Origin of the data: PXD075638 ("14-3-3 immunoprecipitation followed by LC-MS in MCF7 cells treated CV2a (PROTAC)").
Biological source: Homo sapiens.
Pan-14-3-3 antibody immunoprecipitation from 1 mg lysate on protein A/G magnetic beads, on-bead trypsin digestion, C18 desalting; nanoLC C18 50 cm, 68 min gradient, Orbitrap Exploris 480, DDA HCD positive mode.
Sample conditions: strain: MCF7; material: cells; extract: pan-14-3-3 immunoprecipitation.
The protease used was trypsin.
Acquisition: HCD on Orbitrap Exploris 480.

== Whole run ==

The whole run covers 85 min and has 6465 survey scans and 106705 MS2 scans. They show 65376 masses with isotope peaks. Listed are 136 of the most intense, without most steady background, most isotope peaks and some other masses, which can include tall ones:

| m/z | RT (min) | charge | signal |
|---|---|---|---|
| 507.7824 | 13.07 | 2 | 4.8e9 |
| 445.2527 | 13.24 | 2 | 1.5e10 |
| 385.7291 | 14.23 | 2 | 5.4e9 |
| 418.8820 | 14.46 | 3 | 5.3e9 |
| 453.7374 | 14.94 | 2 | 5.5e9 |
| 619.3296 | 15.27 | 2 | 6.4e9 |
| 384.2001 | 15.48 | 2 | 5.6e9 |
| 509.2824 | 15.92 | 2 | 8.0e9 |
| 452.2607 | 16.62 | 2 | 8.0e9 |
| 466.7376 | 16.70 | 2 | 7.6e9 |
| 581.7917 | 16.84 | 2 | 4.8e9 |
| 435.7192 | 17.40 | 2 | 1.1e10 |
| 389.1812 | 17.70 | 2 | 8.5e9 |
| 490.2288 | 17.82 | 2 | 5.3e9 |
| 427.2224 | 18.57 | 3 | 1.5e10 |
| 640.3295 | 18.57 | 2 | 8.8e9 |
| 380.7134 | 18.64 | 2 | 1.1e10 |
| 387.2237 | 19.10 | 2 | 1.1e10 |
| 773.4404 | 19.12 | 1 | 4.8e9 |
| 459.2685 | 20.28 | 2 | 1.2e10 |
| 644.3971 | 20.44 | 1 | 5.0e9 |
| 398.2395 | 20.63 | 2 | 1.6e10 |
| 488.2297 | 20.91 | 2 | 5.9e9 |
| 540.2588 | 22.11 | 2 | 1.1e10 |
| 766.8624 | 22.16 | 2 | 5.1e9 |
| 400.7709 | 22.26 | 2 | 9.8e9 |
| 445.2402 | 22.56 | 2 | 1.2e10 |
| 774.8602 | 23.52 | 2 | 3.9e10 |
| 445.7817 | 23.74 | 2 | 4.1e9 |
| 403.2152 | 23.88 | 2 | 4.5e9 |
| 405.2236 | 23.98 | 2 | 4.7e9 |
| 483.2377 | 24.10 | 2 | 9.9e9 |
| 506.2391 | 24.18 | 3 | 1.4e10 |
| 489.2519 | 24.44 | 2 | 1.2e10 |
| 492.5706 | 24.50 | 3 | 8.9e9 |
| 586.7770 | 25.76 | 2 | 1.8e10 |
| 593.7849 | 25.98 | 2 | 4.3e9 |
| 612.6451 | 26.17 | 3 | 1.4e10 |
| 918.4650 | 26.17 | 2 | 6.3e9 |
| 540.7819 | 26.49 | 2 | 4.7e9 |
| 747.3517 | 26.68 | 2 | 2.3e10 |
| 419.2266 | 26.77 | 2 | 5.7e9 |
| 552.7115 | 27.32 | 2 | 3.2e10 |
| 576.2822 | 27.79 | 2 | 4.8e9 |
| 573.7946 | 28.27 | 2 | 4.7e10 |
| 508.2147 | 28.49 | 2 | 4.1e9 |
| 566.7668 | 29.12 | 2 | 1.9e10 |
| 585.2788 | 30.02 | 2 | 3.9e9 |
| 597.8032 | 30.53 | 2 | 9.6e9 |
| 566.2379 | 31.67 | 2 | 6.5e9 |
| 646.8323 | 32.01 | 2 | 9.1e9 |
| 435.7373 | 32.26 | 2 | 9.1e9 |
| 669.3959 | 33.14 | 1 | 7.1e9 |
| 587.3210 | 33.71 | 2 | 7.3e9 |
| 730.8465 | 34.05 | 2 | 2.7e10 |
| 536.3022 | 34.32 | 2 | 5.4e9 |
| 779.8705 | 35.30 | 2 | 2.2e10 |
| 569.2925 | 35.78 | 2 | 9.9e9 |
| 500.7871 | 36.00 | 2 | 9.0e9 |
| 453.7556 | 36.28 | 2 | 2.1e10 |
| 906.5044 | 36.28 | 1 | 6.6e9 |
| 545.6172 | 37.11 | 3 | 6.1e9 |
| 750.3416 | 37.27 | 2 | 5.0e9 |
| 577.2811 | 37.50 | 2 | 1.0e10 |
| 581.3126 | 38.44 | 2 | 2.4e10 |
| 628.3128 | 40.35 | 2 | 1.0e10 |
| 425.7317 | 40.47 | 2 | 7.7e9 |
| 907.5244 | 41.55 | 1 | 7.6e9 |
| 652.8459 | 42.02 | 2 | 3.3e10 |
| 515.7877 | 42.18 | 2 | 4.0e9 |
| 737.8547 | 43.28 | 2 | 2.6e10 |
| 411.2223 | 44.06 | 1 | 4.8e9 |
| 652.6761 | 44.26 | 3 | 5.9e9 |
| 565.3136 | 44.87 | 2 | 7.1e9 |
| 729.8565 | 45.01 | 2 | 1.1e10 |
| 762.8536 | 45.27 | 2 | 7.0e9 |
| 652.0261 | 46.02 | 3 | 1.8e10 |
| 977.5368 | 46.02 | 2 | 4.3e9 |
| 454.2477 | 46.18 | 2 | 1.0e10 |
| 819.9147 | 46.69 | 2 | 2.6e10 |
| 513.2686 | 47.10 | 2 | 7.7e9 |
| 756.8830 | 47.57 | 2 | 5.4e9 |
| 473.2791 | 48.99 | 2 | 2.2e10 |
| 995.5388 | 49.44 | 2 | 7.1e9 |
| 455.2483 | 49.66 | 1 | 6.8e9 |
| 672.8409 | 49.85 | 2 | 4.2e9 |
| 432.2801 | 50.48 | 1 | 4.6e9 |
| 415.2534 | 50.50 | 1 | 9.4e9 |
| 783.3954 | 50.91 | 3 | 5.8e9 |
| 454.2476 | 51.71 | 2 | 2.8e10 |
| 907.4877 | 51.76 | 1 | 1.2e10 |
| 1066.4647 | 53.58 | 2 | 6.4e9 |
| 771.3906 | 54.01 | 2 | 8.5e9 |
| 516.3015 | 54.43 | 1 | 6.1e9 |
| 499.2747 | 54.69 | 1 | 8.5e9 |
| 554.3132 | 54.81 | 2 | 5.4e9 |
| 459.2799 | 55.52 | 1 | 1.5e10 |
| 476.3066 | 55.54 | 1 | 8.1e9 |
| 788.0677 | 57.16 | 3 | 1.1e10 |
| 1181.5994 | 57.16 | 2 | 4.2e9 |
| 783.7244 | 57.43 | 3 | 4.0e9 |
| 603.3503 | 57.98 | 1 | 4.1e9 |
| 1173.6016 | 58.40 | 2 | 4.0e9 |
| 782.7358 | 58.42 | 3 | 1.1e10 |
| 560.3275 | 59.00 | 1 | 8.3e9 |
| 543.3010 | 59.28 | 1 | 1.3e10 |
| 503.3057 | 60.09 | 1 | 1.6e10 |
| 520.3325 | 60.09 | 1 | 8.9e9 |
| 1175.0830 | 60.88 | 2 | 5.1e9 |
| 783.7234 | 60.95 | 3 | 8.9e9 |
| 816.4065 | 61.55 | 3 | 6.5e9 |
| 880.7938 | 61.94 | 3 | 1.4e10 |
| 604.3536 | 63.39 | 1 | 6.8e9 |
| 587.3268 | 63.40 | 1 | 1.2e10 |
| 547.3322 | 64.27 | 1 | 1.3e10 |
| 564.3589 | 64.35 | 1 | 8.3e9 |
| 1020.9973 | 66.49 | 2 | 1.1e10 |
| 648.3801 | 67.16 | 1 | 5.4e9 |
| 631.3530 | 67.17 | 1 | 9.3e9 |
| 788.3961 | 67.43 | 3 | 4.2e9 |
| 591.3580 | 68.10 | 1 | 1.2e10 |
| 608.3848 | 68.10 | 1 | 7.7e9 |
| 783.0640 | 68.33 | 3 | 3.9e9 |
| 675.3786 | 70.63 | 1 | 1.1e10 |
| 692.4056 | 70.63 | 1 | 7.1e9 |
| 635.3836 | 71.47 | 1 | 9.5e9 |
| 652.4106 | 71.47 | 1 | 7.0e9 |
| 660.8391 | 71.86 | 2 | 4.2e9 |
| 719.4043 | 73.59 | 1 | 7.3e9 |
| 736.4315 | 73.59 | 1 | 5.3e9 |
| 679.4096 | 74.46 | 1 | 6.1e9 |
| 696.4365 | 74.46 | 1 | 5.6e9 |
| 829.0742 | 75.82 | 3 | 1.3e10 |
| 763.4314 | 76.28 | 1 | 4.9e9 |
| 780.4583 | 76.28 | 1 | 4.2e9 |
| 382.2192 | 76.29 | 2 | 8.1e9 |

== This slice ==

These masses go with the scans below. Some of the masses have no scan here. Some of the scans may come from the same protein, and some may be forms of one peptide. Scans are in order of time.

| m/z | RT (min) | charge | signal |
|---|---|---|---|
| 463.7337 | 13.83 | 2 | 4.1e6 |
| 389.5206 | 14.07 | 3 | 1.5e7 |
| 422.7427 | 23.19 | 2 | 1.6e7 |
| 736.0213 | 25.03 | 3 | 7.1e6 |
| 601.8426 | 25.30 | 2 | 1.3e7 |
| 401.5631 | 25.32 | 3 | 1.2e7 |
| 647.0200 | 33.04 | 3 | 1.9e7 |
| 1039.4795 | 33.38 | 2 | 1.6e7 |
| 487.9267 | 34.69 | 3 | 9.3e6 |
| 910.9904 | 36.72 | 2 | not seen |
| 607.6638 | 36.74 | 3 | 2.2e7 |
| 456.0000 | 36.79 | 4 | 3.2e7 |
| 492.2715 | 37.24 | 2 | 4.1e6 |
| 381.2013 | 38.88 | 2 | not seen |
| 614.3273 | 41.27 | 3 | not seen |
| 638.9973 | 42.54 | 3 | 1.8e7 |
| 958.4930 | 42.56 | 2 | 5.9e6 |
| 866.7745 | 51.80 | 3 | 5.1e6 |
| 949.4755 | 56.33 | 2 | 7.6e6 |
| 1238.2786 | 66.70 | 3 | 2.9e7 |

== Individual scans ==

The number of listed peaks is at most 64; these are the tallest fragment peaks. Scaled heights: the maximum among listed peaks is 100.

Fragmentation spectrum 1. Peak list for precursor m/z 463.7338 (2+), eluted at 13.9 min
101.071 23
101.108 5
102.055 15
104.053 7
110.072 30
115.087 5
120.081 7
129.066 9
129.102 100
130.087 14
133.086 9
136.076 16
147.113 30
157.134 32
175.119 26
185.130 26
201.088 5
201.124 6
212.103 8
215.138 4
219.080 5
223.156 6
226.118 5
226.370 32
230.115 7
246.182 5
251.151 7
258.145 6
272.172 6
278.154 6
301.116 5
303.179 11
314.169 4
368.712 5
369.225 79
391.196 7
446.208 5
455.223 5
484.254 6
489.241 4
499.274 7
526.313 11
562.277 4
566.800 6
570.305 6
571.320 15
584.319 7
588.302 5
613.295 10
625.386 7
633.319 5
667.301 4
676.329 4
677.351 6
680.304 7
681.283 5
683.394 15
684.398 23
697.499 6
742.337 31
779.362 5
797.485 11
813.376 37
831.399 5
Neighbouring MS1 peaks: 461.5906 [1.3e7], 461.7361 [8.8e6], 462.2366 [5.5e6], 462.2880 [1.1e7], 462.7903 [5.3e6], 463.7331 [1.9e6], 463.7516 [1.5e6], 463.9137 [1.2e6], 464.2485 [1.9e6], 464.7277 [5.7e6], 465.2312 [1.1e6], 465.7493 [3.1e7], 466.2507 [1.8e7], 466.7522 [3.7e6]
Proposed peptides:
1) IAEEDPPR (confidence 99%)
Assigned peaks: 102.055 (imm(E)), 157.134 (a2+), 175.119 (y1+), 185.130 (b2+), 272.172 (y2+), 314.169 (b3+), 369.225 (y3+), 455.223 (p-NH3++), 484.254 (y4+), 613.295 (y5+), 742.337 (y6+), 813.376 (y7+)

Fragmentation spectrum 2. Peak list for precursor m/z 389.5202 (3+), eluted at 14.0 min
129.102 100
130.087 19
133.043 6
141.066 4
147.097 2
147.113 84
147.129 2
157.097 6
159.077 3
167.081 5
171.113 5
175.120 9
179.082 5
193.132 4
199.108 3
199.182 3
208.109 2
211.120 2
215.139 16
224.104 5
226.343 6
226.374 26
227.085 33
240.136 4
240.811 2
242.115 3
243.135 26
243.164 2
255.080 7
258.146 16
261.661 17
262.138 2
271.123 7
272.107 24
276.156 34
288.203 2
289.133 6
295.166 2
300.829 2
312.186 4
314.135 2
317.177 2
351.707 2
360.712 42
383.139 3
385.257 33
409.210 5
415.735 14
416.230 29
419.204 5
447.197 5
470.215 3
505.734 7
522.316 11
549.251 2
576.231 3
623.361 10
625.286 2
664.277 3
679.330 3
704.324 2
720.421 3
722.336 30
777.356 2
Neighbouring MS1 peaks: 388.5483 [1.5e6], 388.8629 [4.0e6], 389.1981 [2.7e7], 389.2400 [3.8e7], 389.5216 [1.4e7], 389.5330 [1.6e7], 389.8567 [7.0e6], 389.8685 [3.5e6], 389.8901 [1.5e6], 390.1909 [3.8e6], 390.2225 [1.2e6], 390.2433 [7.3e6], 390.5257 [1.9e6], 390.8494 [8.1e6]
Proposed peptides:
1) GVC(cam)KPSEFDK (confidence 90%)
Assigned peaks: 129.102 (a2+), 130.087 (y1-NH3+), 133.043 (imm(C(cam))), 147.113 (y1+), 157.097 (b2+), 262.138 (y2+), 289.133 (a3+), 314.135 (internal PSE), 409.210 (y3+), 505.734 (y8++), 576.231 (internal PSEFD), 625.286 (y5+), 704.324 (y6-H2O+), 722.336 (y6+)

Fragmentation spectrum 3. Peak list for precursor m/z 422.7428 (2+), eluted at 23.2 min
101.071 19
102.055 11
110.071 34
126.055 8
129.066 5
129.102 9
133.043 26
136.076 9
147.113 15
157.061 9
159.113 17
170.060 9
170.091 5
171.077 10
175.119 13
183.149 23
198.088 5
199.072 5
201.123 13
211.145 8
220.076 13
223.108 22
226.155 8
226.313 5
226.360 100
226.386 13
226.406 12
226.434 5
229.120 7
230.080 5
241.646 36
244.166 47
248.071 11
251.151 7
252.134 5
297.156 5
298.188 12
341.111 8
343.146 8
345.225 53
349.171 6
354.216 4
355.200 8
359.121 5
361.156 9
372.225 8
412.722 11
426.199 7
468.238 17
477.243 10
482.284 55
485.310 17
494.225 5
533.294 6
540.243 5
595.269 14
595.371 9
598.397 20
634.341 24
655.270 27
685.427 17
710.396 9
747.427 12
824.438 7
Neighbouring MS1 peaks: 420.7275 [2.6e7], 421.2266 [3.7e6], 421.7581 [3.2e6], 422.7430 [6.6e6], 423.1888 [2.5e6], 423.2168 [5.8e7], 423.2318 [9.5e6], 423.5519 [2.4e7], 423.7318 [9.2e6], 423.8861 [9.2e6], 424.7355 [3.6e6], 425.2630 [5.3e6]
Proposed peptides:
1) PLTALSDK (confidence 75%)
Assigned peaks: 129.102 (y1-H2O+), 147.113 (y1+), 183.149 (a2+), 211.145 (b2+), 349.171 (y3+), 533.294 (y5+), 634.341 (y6+), 747.427 (y7+)

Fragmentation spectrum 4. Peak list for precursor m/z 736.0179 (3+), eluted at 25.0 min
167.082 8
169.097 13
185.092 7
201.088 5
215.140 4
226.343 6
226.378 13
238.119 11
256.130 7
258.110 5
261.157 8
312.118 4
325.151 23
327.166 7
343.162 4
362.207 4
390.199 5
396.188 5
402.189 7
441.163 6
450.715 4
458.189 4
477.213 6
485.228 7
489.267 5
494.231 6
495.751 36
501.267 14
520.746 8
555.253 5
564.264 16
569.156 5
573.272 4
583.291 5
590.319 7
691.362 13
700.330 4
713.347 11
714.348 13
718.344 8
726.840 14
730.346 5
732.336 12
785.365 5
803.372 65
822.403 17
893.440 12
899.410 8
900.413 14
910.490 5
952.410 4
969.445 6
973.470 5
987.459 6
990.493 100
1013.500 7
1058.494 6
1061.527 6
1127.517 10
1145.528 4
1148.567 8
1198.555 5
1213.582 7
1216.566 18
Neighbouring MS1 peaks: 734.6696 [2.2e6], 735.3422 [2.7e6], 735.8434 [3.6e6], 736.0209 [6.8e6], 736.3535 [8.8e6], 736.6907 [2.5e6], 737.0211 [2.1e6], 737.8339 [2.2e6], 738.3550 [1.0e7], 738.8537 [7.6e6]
Proposed peptides:
1) KSTC(cam)PSAAPSASAPAMTTVENK (confidence 90%)
Assigned peaks: 167.082 (internal PS-H2O), 169.097 (internal AP), 185.092 (internal PS), 238.119 (internal PSA-H2O), 256.130 (internal PSA), 261.157 (y2+), 325.151 (internal VEN-H2O), 327.166 (internal PSAA), 343.162 (internal VEN), 390.199 (y3+), 402.189 (b8++), 450.715 (b9++), 477.213 (b4+), 485.228 (b10-H2O++), 489.267 (y4+), 494.231 (b10++), 495.751 (y9++), 520.746 (b11-H2O++), 564.264 (b12-H2O++), 573.272 (b12++), 590.319 (y5+), 691.362 (y6+), 730.346 (p-NH3+++), 732.336 (b7+), 785.365 (b8-H2O+), 803.372 (b8+), 822.403 (y7+), 893.440 (y8+), 969.445 (b10-H2O+), 987.459 (b10+), 990.493 (y9+), 1058.494 (b11+), 1061.527 (y10+), 1127.517 (b12-H2O+), 1145.528 (b12+), 1148.567 (y11+), 1198.555 (b13-H2O+), 1216.566 (b13+)
Looks chimeric with: QEAELGEPDPEQK, 2+, precursor 735.34. Ions: 258.110 (b2+), 458.189 (b4+), 501.267 (y4+), 713.347 (y6+), 899.410 (y8+)

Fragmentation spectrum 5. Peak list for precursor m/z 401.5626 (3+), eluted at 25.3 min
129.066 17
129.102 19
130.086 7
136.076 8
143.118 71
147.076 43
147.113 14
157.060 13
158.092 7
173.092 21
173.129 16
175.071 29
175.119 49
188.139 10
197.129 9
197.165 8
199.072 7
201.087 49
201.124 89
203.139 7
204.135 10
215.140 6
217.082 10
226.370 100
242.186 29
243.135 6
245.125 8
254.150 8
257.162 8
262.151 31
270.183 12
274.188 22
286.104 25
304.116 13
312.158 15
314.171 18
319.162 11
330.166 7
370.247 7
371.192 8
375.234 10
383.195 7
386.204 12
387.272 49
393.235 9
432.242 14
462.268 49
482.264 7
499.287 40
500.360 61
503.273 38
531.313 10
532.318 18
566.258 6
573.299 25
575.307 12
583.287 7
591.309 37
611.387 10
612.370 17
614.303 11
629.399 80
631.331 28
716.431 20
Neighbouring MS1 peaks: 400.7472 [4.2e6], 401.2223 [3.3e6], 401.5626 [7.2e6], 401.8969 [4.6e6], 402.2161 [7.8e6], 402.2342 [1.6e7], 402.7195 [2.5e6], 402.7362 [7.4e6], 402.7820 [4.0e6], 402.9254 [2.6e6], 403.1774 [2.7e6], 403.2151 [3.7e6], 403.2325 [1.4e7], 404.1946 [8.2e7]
Proposed peptides:
1) KQELIESISR (confidence 99%)
Assigned peaks: 158.092 (y1-NH3+), 175.119 (y1+), 245.125 (y2-NH3+), 257.162 (b2+), 262.151 (y2+), 312.158 (internal IES-H2O), 330.166 (internal IES), 371.192 (internal QEL), 375.234 (y3+), 386.204 (b3+), 462.268 (y4+), 482.264 (b4-NH3+), 499.287 (b4+), 573.299 (y5-H2O+), 591.309 (y5+), 612.370 (b5+)
Looks chimeric with: SSELLVR, 2+, precursor 402.23. Ions: 175.071 (b2+), 274.188 (y2+), 304.116 (b3+), 387.272 (y3+), 500.360 (y4+), 629.399 (y5+), 716.431 (y6+)

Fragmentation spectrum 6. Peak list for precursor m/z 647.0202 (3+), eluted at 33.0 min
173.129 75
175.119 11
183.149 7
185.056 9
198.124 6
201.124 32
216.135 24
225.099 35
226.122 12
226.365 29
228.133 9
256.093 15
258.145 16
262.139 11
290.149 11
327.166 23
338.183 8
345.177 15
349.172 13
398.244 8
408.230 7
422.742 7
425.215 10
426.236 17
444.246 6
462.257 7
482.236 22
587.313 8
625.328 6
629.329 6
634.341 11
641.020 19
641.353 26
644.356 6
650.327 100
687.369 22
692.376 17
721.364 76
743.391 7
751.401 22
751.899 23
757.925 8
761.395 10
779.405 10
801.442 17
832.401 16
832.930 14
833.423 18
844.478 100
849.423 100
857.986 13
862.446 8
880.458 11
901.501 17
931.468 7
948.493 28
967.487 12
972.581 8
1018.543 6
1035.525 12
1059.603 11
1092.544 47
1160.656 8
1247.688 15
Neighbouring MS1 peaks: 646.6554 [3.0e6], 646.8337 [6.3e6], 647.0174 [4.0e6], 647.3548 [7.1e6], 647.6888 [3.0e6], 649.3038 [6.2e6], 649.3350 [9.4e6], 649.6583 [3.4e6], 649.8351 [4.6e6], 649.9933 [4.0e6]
Proposed peptides:
1) HSISGPISTSKPLTALSDK (confidence 99%)
Assigned peaks: 225.099 (b2+), 258.145 (y5-H2O++), 262.139 (y2+), 290.149 (b6++), 338.183 (b3+), 345.177 (internal SISG), 349.172 (y3+), 422.742 (y8++), 425.215 (b4+), 444.246 (y4-H2O+), 462.257 (y4+), 482.236 (b5+), 634.341 (y6+), 641.020 (p-H2O+++), 641.353 (p-NH3+++), 644.356 (b13-H2O++), 692.376 (b7+), 757.925 (y15++), 761.395 (b8-H2O+), 779.405 (b8+), 801.442 (y16++), 844.478 (y8+), 857.986 (y17++), 862.446 (b9-H2O+), 880.458 (b9+), 901.501 (y18++), 967.487 (b10+), 972.581 (y9+), 1059.603 (y10+), 1160.656 (y11+), 1247.688 (y12+)

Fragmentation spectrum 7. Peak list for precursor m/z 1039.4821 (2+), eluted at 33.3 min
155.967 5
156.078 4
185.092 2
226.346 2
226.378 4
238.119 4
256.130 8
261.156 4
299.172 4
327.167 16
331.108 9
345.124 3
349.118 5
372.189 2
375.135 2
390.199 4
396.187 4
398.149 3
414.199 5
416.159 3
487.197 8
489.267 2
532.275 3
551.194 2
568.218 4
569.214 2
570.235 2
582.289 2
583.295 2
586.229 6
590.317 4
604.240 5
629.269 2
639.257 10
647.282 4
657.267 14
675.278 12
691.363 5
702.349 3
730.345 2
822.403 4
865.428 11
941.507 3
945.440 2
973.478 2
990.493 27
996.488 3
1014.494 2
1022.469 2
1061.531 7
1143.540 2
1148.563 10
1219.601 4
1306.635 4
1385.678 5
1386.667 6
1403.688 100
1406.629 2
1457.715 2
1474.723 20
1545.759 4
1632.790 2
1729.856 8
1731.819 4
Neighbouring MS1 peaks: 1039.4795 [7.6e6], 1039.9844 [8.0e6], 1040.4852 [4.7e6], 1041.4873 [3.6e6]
Against scan 4, this peptide measures about 128.08 Da lighter. Shared peaks include scan 4's y3+, y4+, y5+, y6+, y7+, y9+, y10+ and y11+. Moved by the same mass: scan 4's b7+ to 604.240 (b6+ here), b8+ to 675.278 (b7+ here).
Proposed peptides:
1) STC(cam)PSAAPSASAPAMTTVENK (confidence 99%)
Assigned peaks: 185.092 (internal PS), 238.119 (internal PSA-H2O), 256.130 (internal PSA), 261.156 (y2+), 327.167 (internal PSAA), 331.108 (b3-H2O+), 345.124 (internal C(cam)PS), 349.118 (b3+), 372.189 (y3-H2O+), 390.199 (y3+), 414.199 (internal PSASA), 416.159 (internal C(cam)PSA), 489.267 (y4+), 586.229 (b6-H2O+), 590.317 (y5+), 604.240 (b6+), 647.282 (a7+), 657.267 (b7-H2O+), 675.278 (b7+), 691.363 (y6+), 702.349 (y14++), 822.403 (y7+), 865.428 (y18++), 945.440 (y19++), 990.493 (y9+), 1061.531 (y10+), 1148.563 (y11+), 1219.601 (y12+), 1306.635 (y13+), 1385.678 (y14-H2O+), 1386.667 (y14-NH3+), 1403.688 (y14+), 1474.723 (y15+), 1545.759 (y16+), 1632.790 (y17+), 1729.856 (y18+)

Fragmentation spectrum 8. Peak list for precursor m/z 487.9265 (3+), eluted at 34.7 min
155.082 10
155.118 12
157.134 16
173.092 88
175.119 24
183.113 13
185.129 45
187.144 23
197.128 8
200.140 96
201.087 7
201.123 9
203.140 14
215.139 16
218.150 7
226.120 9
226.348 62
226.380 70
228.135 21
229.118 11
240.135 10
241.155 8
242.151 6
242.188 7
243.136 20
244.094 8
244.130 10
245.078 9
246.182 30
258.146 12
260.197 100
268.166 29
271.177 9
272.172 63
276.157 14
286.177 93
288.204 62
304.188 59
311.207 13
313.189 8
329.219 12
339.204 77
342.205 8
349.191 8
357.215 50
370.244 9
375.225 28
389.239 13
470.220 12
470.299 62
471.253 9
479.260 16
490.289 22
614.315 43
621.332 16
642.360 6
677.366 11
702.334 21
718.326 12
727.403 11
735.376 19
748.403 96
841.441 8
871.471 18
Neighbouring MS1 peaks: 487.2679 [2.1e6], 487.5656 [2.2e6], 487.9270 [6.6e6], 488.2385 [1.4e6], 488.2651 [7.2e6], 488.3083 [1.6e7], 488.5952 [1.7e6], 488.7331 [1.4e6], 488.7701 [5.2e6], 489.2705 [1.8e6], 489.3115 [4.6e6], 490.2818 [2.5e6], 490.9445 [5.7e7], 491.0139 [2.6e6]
Proposed peptides:
1) KQIEDLNMTLEK (confidence 90%)
Assigned peaks: 240.135 (b2-NH3+), 258.146 (y2-H2O+), 276.157 (y2+), 370.244 (b3+), 389.239 (y3+), 490.289 (y4+), 614.315 (b5+), 621.332 (y5+), 727.403 (b6+), 735.376 (y6+), 841.441 (b7+)

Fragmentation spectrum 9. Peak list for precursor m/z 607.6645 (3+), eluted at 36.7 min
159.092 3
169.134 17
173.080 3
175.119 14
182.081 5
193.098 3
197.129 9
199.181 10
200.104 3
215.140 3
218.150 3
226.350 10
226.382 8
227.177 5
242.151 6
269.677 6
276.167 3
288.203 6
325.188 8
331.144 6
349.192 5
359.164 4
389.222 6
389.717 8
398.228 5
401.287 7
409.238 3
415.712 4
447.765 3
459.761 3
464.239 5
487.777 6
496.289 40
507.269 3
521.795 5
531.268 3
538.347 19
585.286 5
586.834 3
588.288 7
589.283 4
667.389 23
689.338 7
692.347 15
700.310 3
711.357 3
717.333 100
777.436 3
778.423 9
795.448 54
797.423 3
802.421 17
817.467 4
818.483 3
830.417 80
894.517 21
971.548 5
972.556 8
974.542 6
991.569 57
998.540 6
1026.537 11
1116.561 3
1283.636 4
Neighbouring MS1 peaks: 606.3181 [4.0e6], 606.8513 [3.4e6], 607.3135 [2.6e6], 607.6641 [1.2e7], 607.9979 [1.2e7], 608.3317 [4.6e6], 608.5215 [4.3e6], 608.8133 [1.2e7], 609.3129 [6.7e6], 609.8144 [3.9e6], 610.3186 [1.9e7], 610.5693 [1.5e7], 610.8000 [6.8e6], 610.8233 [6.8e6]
Proposed peptides:
1) RPNYGEIPVQEHLLR (confidence 99%)
Assigned peaks: 169.134 (internal PV-CO), 175.119 (y1+), 197.129 (internal PV), 199.181 (internal LL-CO), 227.177 (internal LL), 269.677 (y4++), 288.203 (y2+), 325.188 (internal PVQ), 389.222 (y6-H2O++), 389.717 (y6-NH3++), 398.228 (y6++), 401.287 (y3+), 415.712 (b7++), 447.765 (y7++), 464.239 (b8++), 487.777 (y8-NH3++), 496.289 (y8++), 531.268 (b4+), 538.347 (y4+), 588.288 (b5+), 667.389 (y5+), 689.338 (a6+), 700.310 (b6-NH3+), 717.333 (b6+), 777.436 (y6-H2O+), 778.423 (y6-NH3+), 795.448 (y6+), 802.421 (a7+), 830.417 (b7+), 894.517 (y7+), 974.542 (y8-NH3+), 991.569 (y8+), 998.540 (a9+), 1026.537 (b9+), 1283.636 (b11+)

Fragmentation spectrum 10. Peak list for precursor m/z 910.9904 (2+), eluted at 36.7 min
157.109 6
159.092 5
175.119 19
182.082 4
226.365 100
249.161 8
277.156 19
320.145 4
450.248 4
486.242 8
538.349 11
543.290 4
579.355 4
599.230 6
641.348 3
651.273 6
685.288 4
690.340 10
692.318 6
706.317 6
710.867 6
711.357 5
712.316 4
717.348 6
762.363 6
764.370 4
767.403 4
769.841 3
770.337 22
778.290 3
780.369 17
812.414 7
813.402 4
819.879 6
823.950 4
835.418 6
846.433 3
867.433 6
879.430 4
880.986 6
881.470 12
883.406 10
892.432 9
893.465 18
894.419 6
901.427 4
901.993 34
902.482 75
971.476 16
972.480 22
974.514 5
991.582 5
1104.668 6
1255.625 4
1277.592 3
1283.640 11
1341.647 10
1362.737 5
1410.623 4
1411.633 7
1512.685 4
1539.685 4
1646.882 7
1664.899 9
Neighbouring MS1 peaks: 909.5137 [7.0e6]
Same neutral mass as scan 9, in a different charge state and at about the same time. Shared peaks include scan 9's b6+, b11+, y1+, y4+ and y8+.
Proposed peptides:
1) RPNYGEIPVQEHLLR (confidence 90%)
Assigned peaks: 157.109 (y1-H2O+), 175.119 (y1+), 538.349 (y4+), 710.867 (b12++), 717.348 (b6+), 767.403 (b13++), 812.414 (b7-H2O+), 813.402 (b7-NH3+), 823.950 (b14++), 901.993 (p-H2O++), 902.482 (p-NH3++), 991.582 (y8+), 1104.668 (y9+), 1283.640 (b11+), 1646.882 (b14+), 1664.899 (y14+)

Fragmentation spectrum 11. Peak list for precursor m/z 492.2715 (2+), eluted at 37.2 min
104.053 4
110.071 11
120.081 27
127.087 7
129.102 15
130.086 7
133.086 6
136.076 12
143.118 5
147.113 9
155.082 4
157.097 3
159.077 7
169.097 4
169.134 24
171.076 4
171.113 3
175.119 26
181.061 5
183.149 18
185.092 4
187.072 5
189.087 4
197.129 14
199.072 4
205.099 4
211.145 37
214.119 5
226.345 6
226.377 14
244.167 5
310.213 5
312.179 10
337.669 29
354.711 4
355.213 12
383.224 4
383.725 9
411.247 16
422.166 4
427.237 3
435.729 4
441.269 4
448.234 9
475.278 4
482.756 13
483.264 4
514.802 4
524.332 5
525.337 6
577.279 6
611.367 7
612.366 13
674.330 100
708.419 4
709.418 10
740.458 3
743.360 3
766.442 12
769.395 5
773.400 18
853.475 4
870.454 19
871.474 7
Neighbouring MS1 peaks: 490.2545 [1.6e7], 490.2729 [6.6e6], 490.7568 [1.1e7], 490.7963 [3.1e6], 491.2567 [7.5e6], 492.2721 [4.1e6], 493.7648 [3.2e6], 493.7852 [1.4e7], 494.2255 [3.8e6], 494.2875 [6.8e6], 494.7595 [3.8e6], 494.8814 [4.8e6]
Proposed peptides:
1) LPVPEAMAR (confidence 99%)
Assigned peaks: 104.053 (imm(M)), 169.134 (internal PV-CO), 175.119 (y1+), 183.149 (a2+), 197.129 (internal PV), 211.145 (b2+), 310.213 (b3+), 337.669 (y6++), 435.729 (y8++), 448.234 (y4+), 483.264 (p-H2O++), 577.279 (y5+), 674.330 (y6+), 773.400 (y7+), 870.454 (y8+)

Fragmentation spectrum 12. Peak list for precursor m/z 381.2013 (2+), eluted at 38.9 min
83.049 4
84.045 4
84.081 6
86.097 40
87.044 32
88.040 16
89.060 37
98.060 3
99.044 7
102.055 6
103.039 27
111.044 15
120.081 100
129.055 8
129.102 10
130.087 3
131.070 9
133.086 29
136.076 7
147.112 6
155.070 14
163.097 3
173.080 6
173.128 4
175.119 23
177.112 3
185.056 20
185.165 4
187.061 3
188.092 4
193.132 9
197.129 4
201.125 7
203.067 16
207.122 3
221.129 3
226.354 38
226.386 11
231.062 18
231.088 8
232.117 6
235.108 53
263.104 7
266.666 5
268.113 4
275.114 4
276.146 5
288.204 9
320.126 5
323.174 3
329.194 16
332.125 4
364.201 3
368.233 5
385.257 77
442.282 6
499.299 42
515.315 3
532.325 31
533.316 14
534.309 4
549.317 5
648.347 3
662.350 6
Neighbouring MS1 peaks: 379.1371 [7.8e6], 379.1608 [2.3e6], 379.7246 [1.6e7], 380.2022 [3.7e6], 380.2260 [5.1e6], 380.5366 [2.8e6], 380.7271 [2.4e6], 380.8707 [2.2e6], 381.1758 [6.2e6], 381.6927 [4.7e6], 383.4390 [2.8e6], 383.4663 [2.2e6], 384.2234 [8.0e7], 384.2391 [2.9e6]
Proposed peptides:
1) DFGLGPR (confidence 85%)
Assigned peaks: 86.097 (imm(L/I)), 88.040 (a1+), 120.081 (imm(F)), 175.119 (y1+), 235.108 (a2+), 263.104 (b2+), 320.126 (b3+), 329.194 (y3+), 442.282 (y4+), 499.299 (y5+)

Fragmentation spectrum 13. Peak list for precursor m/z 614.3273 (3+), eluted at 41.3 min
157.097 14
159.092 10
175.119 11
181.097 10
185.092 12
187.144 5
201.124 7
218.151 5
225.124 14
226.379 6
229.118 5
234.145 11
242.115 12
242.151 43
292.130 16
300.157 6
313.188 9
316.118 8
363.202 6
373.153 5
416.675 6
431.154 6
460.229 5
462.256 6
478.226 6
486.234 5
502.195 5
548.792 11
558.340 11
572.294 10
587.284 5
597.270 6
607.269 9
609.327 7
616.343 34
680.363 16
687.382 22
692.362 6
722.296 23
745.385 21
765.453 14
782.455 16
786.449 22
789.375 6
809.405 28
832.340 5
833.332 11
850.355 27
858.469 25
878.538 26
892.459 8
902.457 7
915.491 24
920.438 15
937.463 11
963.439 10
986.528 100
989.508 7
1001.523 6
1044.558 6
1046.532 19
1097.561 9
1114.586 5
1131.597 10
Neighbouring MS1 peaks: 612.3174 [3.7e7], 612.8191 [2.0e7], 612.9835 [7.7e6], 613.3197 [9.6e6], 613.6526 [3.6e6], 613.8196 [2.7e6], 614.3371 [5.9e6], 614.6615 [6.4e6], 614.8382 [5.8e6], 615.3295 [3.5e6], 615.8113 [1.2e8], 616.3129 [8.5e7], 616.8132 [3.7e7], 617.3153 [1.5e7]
Proposed peptides:
1) LTDKPPLLIQDEDSTR (confidence 99%)
Assigned peaks: 175.119 (y1+), 187.144 (a2+), 363.202 (y3+), 416.675 (y7-H2O++), 478.226 (y4+), 607.269 (y5+), 692.362 (y12++), 722.296 (y6+), 765.453 (b7+), 832.340 (y7-H2O+), 833.332 (y7-NH3+), 850.355 (y7+), 878.538 (b8+), 963.439 (y8+)
Looks chimeric with: IQAEVEAQLAR, 2+, precursor 614.34. Ions: 242.151 (b2+), 313.188 (b3+), 558.340 (y5+), 687.382 (y6+), 786.449 (y7+), 915.491 (y8+), 986.528 (y9+), 1114.586 (y10+)

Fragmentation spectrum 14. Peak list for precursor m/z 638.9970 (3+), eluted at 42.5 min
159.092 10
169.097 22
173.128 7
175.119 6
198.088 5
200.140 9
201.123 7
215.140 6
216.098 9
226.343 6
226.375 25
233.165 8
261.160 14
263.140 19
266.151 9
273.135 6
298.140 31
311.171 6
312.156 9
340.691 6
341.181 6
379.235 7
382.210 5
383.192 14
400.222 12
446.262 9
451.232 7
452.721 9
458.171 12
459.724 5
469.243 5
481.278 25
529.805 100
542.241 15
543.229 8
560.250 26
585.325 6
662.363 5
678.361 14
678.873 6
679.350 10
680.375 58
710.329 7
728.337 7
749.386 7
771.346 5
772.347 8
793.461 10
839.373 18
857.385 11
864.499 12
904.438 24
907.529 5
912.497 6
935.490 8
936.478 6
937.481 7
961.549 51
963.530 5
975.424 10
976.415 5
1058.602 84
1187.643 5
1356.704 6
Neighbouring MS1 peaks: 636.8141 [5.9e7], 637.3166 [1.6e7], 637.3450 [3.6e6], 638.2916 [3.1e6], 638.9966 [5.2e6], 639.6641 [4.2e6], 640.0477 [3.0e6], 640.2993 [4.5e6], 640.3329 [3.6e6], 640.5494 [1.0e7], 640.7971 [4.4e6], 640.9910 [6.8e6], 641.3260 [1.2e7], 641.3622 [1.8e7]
Proposed peptides:
1) QSLAC(cam)PAEPPALPHGLEK (confidence 99%)
Assigned peaks: 169.097 (internal PA), 173.128 (internal SL-CO), 198.088 (b2-H2O+), 201.123 (internal SL), 216.098 (b2+), 266.151 (internal PPA), 298.140 (internal PAE), 311.171 (b3-H2O+), 312.156 (b3-NH3+), 340.691 (y6++), 379.235 (internal PPAL), 382.210 (b4-H2O+), 383.192 (b4-NH3+), 400.222 (b4+), 446.262 (y4+), 458.171 (internal C(cam)PAE), 481.278 (y9++), 529.805 (y10++), 542.241 (b5-H2O+), 543.229 (b5-NH3+), 560.250 (b5+), 585.325 (y11-H2O++), 662.363 (y6-H2O+), 680.375 (y6+), 710.329 (b7-H2O+), 728.337 (b7+), 749.386 (y14-H2O++), 793.461 (y7+), 839.373 (b8-H2O+), 857.385 (b8+), 864.499 (y8+), 961.549 (y9+), 1058.602 (y10+), 1187.643 (y11+)

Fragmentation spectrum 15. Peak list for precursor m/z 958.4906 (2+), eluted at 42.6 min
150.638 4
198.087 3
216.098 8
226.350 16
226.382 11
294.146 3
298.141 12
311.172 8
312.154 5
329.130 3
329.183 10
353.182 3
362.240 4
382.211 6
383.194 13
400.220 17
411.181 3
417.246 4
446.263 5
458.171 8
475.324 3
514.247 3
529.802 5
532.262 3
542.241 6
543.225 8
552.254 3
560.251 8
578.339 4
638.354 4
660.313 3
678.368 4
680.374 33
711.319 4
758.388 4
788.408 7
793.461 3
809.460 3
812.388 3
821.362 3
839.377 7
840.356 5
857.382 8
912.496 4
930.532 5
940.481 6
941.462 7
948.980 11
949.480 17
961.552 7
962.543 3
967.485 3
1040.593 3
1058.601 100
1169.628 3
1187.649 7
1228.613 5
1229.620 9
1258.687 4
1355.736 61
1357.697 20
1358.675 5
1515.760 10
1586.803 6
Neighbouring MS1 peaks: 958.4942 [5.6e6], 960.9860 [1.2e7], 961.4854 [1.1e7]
Proposed peptides:
1) QSLAC(cam)PAEPPALPHGLEK selected as M+1 (confidence 99%)
Assigned peaks: 198.087 (b2-H2O+), 216.098 (b2+), 298.141 (internal PAE), 311.172 (b3-H2O+), 312.154 (b3-NH3+), 329.130 (internal AC(cam)P), 329.183 (b3+), 382.211 (b4-H2O+), 383.194 (b4-NH3+), 400.220 (b4+), 446.263 (y4+), 458.171 (internal C(cam)PAE), 529.802 (y10++), 542.241 (b5-H2O+), 543.225 (b5-NH3+), 560.251 (b5+), 678.368 (y13++), 680.374 (y6+), 711.319 (b7-NH3+), 758.388 (y14++), 793.461 (y7+), 839.377 (b8-H2O+), 840.356 (b8-NH3+), 857.382 (b8+), 948.980 (p-H2O++), 949.480 (p-NH3++), 961.552 (y9+), 1040.593 (y10-H2O+), 1058.601 (y10+), 1169.628 (y11-H2O+), 1187.649 (y11+), 1258.687 (y12+), 1355.736 (y13+), 1515.760 (y14+), 1586.803 (y15+)

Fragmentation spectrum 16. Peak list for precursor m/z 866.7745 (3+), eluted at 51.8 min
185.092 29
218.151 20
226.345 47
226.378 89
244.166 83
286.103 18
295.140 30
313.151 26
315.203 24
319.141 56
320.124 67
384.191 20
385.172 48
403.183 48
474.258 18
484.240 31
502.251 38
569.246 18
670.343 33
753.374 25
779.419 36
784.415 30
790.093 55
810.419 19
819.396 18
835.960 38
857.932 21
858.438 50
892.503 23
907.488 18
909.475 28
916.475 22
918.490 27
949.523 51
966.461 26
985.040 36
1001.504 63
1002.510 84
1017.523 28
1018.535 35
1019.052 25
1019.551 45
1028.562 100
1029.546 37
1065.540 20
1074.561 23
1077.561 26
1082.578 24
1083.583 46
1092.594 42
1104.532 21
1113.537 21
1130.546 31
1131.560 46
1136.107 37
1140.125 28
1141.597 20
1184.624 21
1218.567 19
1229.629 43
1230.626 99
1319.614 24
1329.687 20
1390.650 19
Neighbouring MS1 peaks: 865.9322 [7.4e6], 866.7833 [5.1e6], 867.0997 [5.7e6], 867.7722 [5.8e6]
Proposed peptides:
1) KEEPSVPAAVSLATNSTYYSTSAPK (confidence 90%)
Assigned peaks: 185.092 (b3-H2O++), 244.166 (y2+), 315.203 (y3+), 484.240 (b4+), 670.343 (b6+), 753.374 (y7+), 909.475 (b9+), 1077.561 (b11-H2O+), 1104.532 (y10+), 1218.567 (y11+), 1319.614 (y12+), 1390.650 (y13+)

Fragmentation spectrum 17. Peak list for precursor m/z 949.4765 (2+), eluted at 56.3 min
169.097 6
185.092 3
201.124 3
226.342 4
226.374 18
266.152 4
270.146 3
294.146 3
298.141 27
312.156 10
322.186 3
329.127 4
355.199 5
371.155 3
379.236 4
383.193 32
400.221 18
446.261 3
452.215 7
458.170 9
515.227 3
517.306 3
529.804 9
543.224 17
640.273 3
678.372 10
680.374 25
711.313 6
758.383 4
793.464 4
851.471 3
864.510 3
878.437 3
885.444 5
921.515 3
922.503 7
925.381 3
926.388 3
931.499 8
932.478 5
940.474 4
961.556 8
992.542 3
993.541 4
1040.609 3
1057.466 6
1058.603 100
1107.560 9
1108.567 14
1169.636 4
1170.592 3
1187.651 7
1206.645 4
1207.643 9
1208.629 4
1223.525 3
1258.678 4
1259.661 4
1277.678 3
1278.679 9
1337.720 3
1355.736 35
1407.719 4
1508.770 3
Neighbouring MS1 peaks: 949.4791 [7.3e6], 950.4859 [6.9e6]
Compared with scan 14, the neutral mass is about 17.03 Da lighter. Shared peaks include that scan's y4+, y6+, y7+, y9+, y10+, y10++ and y11+. Shifted by that mass: scan 14's b4+ to 383.193, b5+ to 543.224, b7+ to 711.313.
Proposed peptides:
1) (pyro)-QSLAC(cam)PAEPPALPHGLEK (confidence 99%)
Assigned peaks: 169.097 (internal PA), 201.124 (internal SL), 266.152 (internal PPA), 294.146 (b3-H2O+), 298.141 (internal PAE), 312.156 (b3+), 329.127 (internal AC(cam)P), 355.199 (a4+), 379.236 (internal PPAL), 383.193 (b4+), 446.261 (y4+), 458.170 (internal C(cam)PAE), 515.227 (a5+), 529.804 (y10++), 543.224 (b5+), 640.273 (b6+), 678.372 (y13++), 680.374 (y6+), 711.313 (b7+), 758.383 (y14++), 793.464 (y7+), 885.444 (y17-NH3++), 940.474 (p-H2O++), 961.556 (y9+), 1058.603 (y10+), 1169.636 (y11-H2O+), 1187.651 (y11+), 1258.678 (y12+), 1337.720 (y13-H2O+), 1355.736 (y13+)

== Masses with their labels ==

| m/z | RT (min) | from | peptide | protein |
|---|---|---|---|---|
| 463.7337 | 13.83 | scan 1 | IAEEDPPR | SH3BP2 |
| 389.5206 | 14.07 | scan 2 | GVC(cam)KPSEFDK | SHROOM2 |
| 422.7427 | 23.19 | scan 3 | PLTALSDK (uncertain) | SPECC1L, if the peptide is right |
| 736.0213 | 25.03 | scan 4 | KSTC(cam)PSAAPSASAPAMTTVENK | SPECC1L |
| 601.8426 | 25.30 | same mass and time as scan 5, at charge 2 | KQELIESISR | SHROOM2 |
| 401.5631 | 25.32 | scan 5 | KQELIESISR | SHROOM2 |
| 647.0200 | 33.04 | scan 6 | HSISGPISTSKPLTALSDK | SPECC1L |
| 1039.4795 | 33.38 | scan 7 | STC(cam)PSAAPSASAPAMTTVENK | SPECC1L |
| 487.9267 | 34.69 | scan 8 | KQIEDLNMTLEK | SPECC1L |
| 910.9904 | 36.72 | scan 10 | RPNYGEIPVQEHLLR | SPECC1L |
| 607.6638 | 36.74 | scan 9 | RPNYGEIPVQEHLLR | SPECC1L |
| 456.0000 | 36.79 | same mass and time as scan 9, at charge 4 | RPNYGEIPVQEHLLR | SPECC1L |
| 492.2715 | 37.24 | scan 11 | LPVPEAMAR | SH3BP2 |
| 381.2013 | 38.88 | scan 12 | DFGLGPR | GPALPP1 |
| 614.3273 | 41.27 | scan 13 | LTDKPPLLIQDEDSTR | SHROOM2 |
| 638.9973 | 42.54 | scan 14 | QSLAC(cam)PAEPPALPHGLEK | SHROOM2 |
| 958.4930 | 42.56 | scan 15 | QSLAC(cam)PAEPPALPHGLEK selected as M+1 | SHROOM2 |
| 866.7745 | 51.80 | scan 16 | KEEPSVPAAVSLATNSTYYSTSAPK | SHROOM2 |
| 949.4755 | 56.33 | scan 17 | (pyro)-QSLAC(cam)PAEPPALPHGLEK | SHROOM2 |
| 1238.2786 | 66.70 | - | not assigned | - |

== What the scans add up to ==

- Scans 1 and 11: 2 peptides of SH3 domain-binding protein 2 (SH3BP2, P78314). These scans cover residues 362-369 and 390-398 of its 561 residues.
- Scans 2, 5, 13, 14, 15, 16 and 17: 5 peptides of Protein Shroom2 (SHROOM2, Q13796). These scans cover residues 1181-1196, 1227-1244, 1381-1405, 1437-1446 and 1478-1487 of its 1616 residues.
- Scans 4, 6, 7, 8, 9 and 10: 5 peptides of Cytospin-A (SPECC1L, Q69YQ0). These scans cover residues 76-97, 660-671 and 886-919 of its 1117 residues. Scan 3 may belong here too.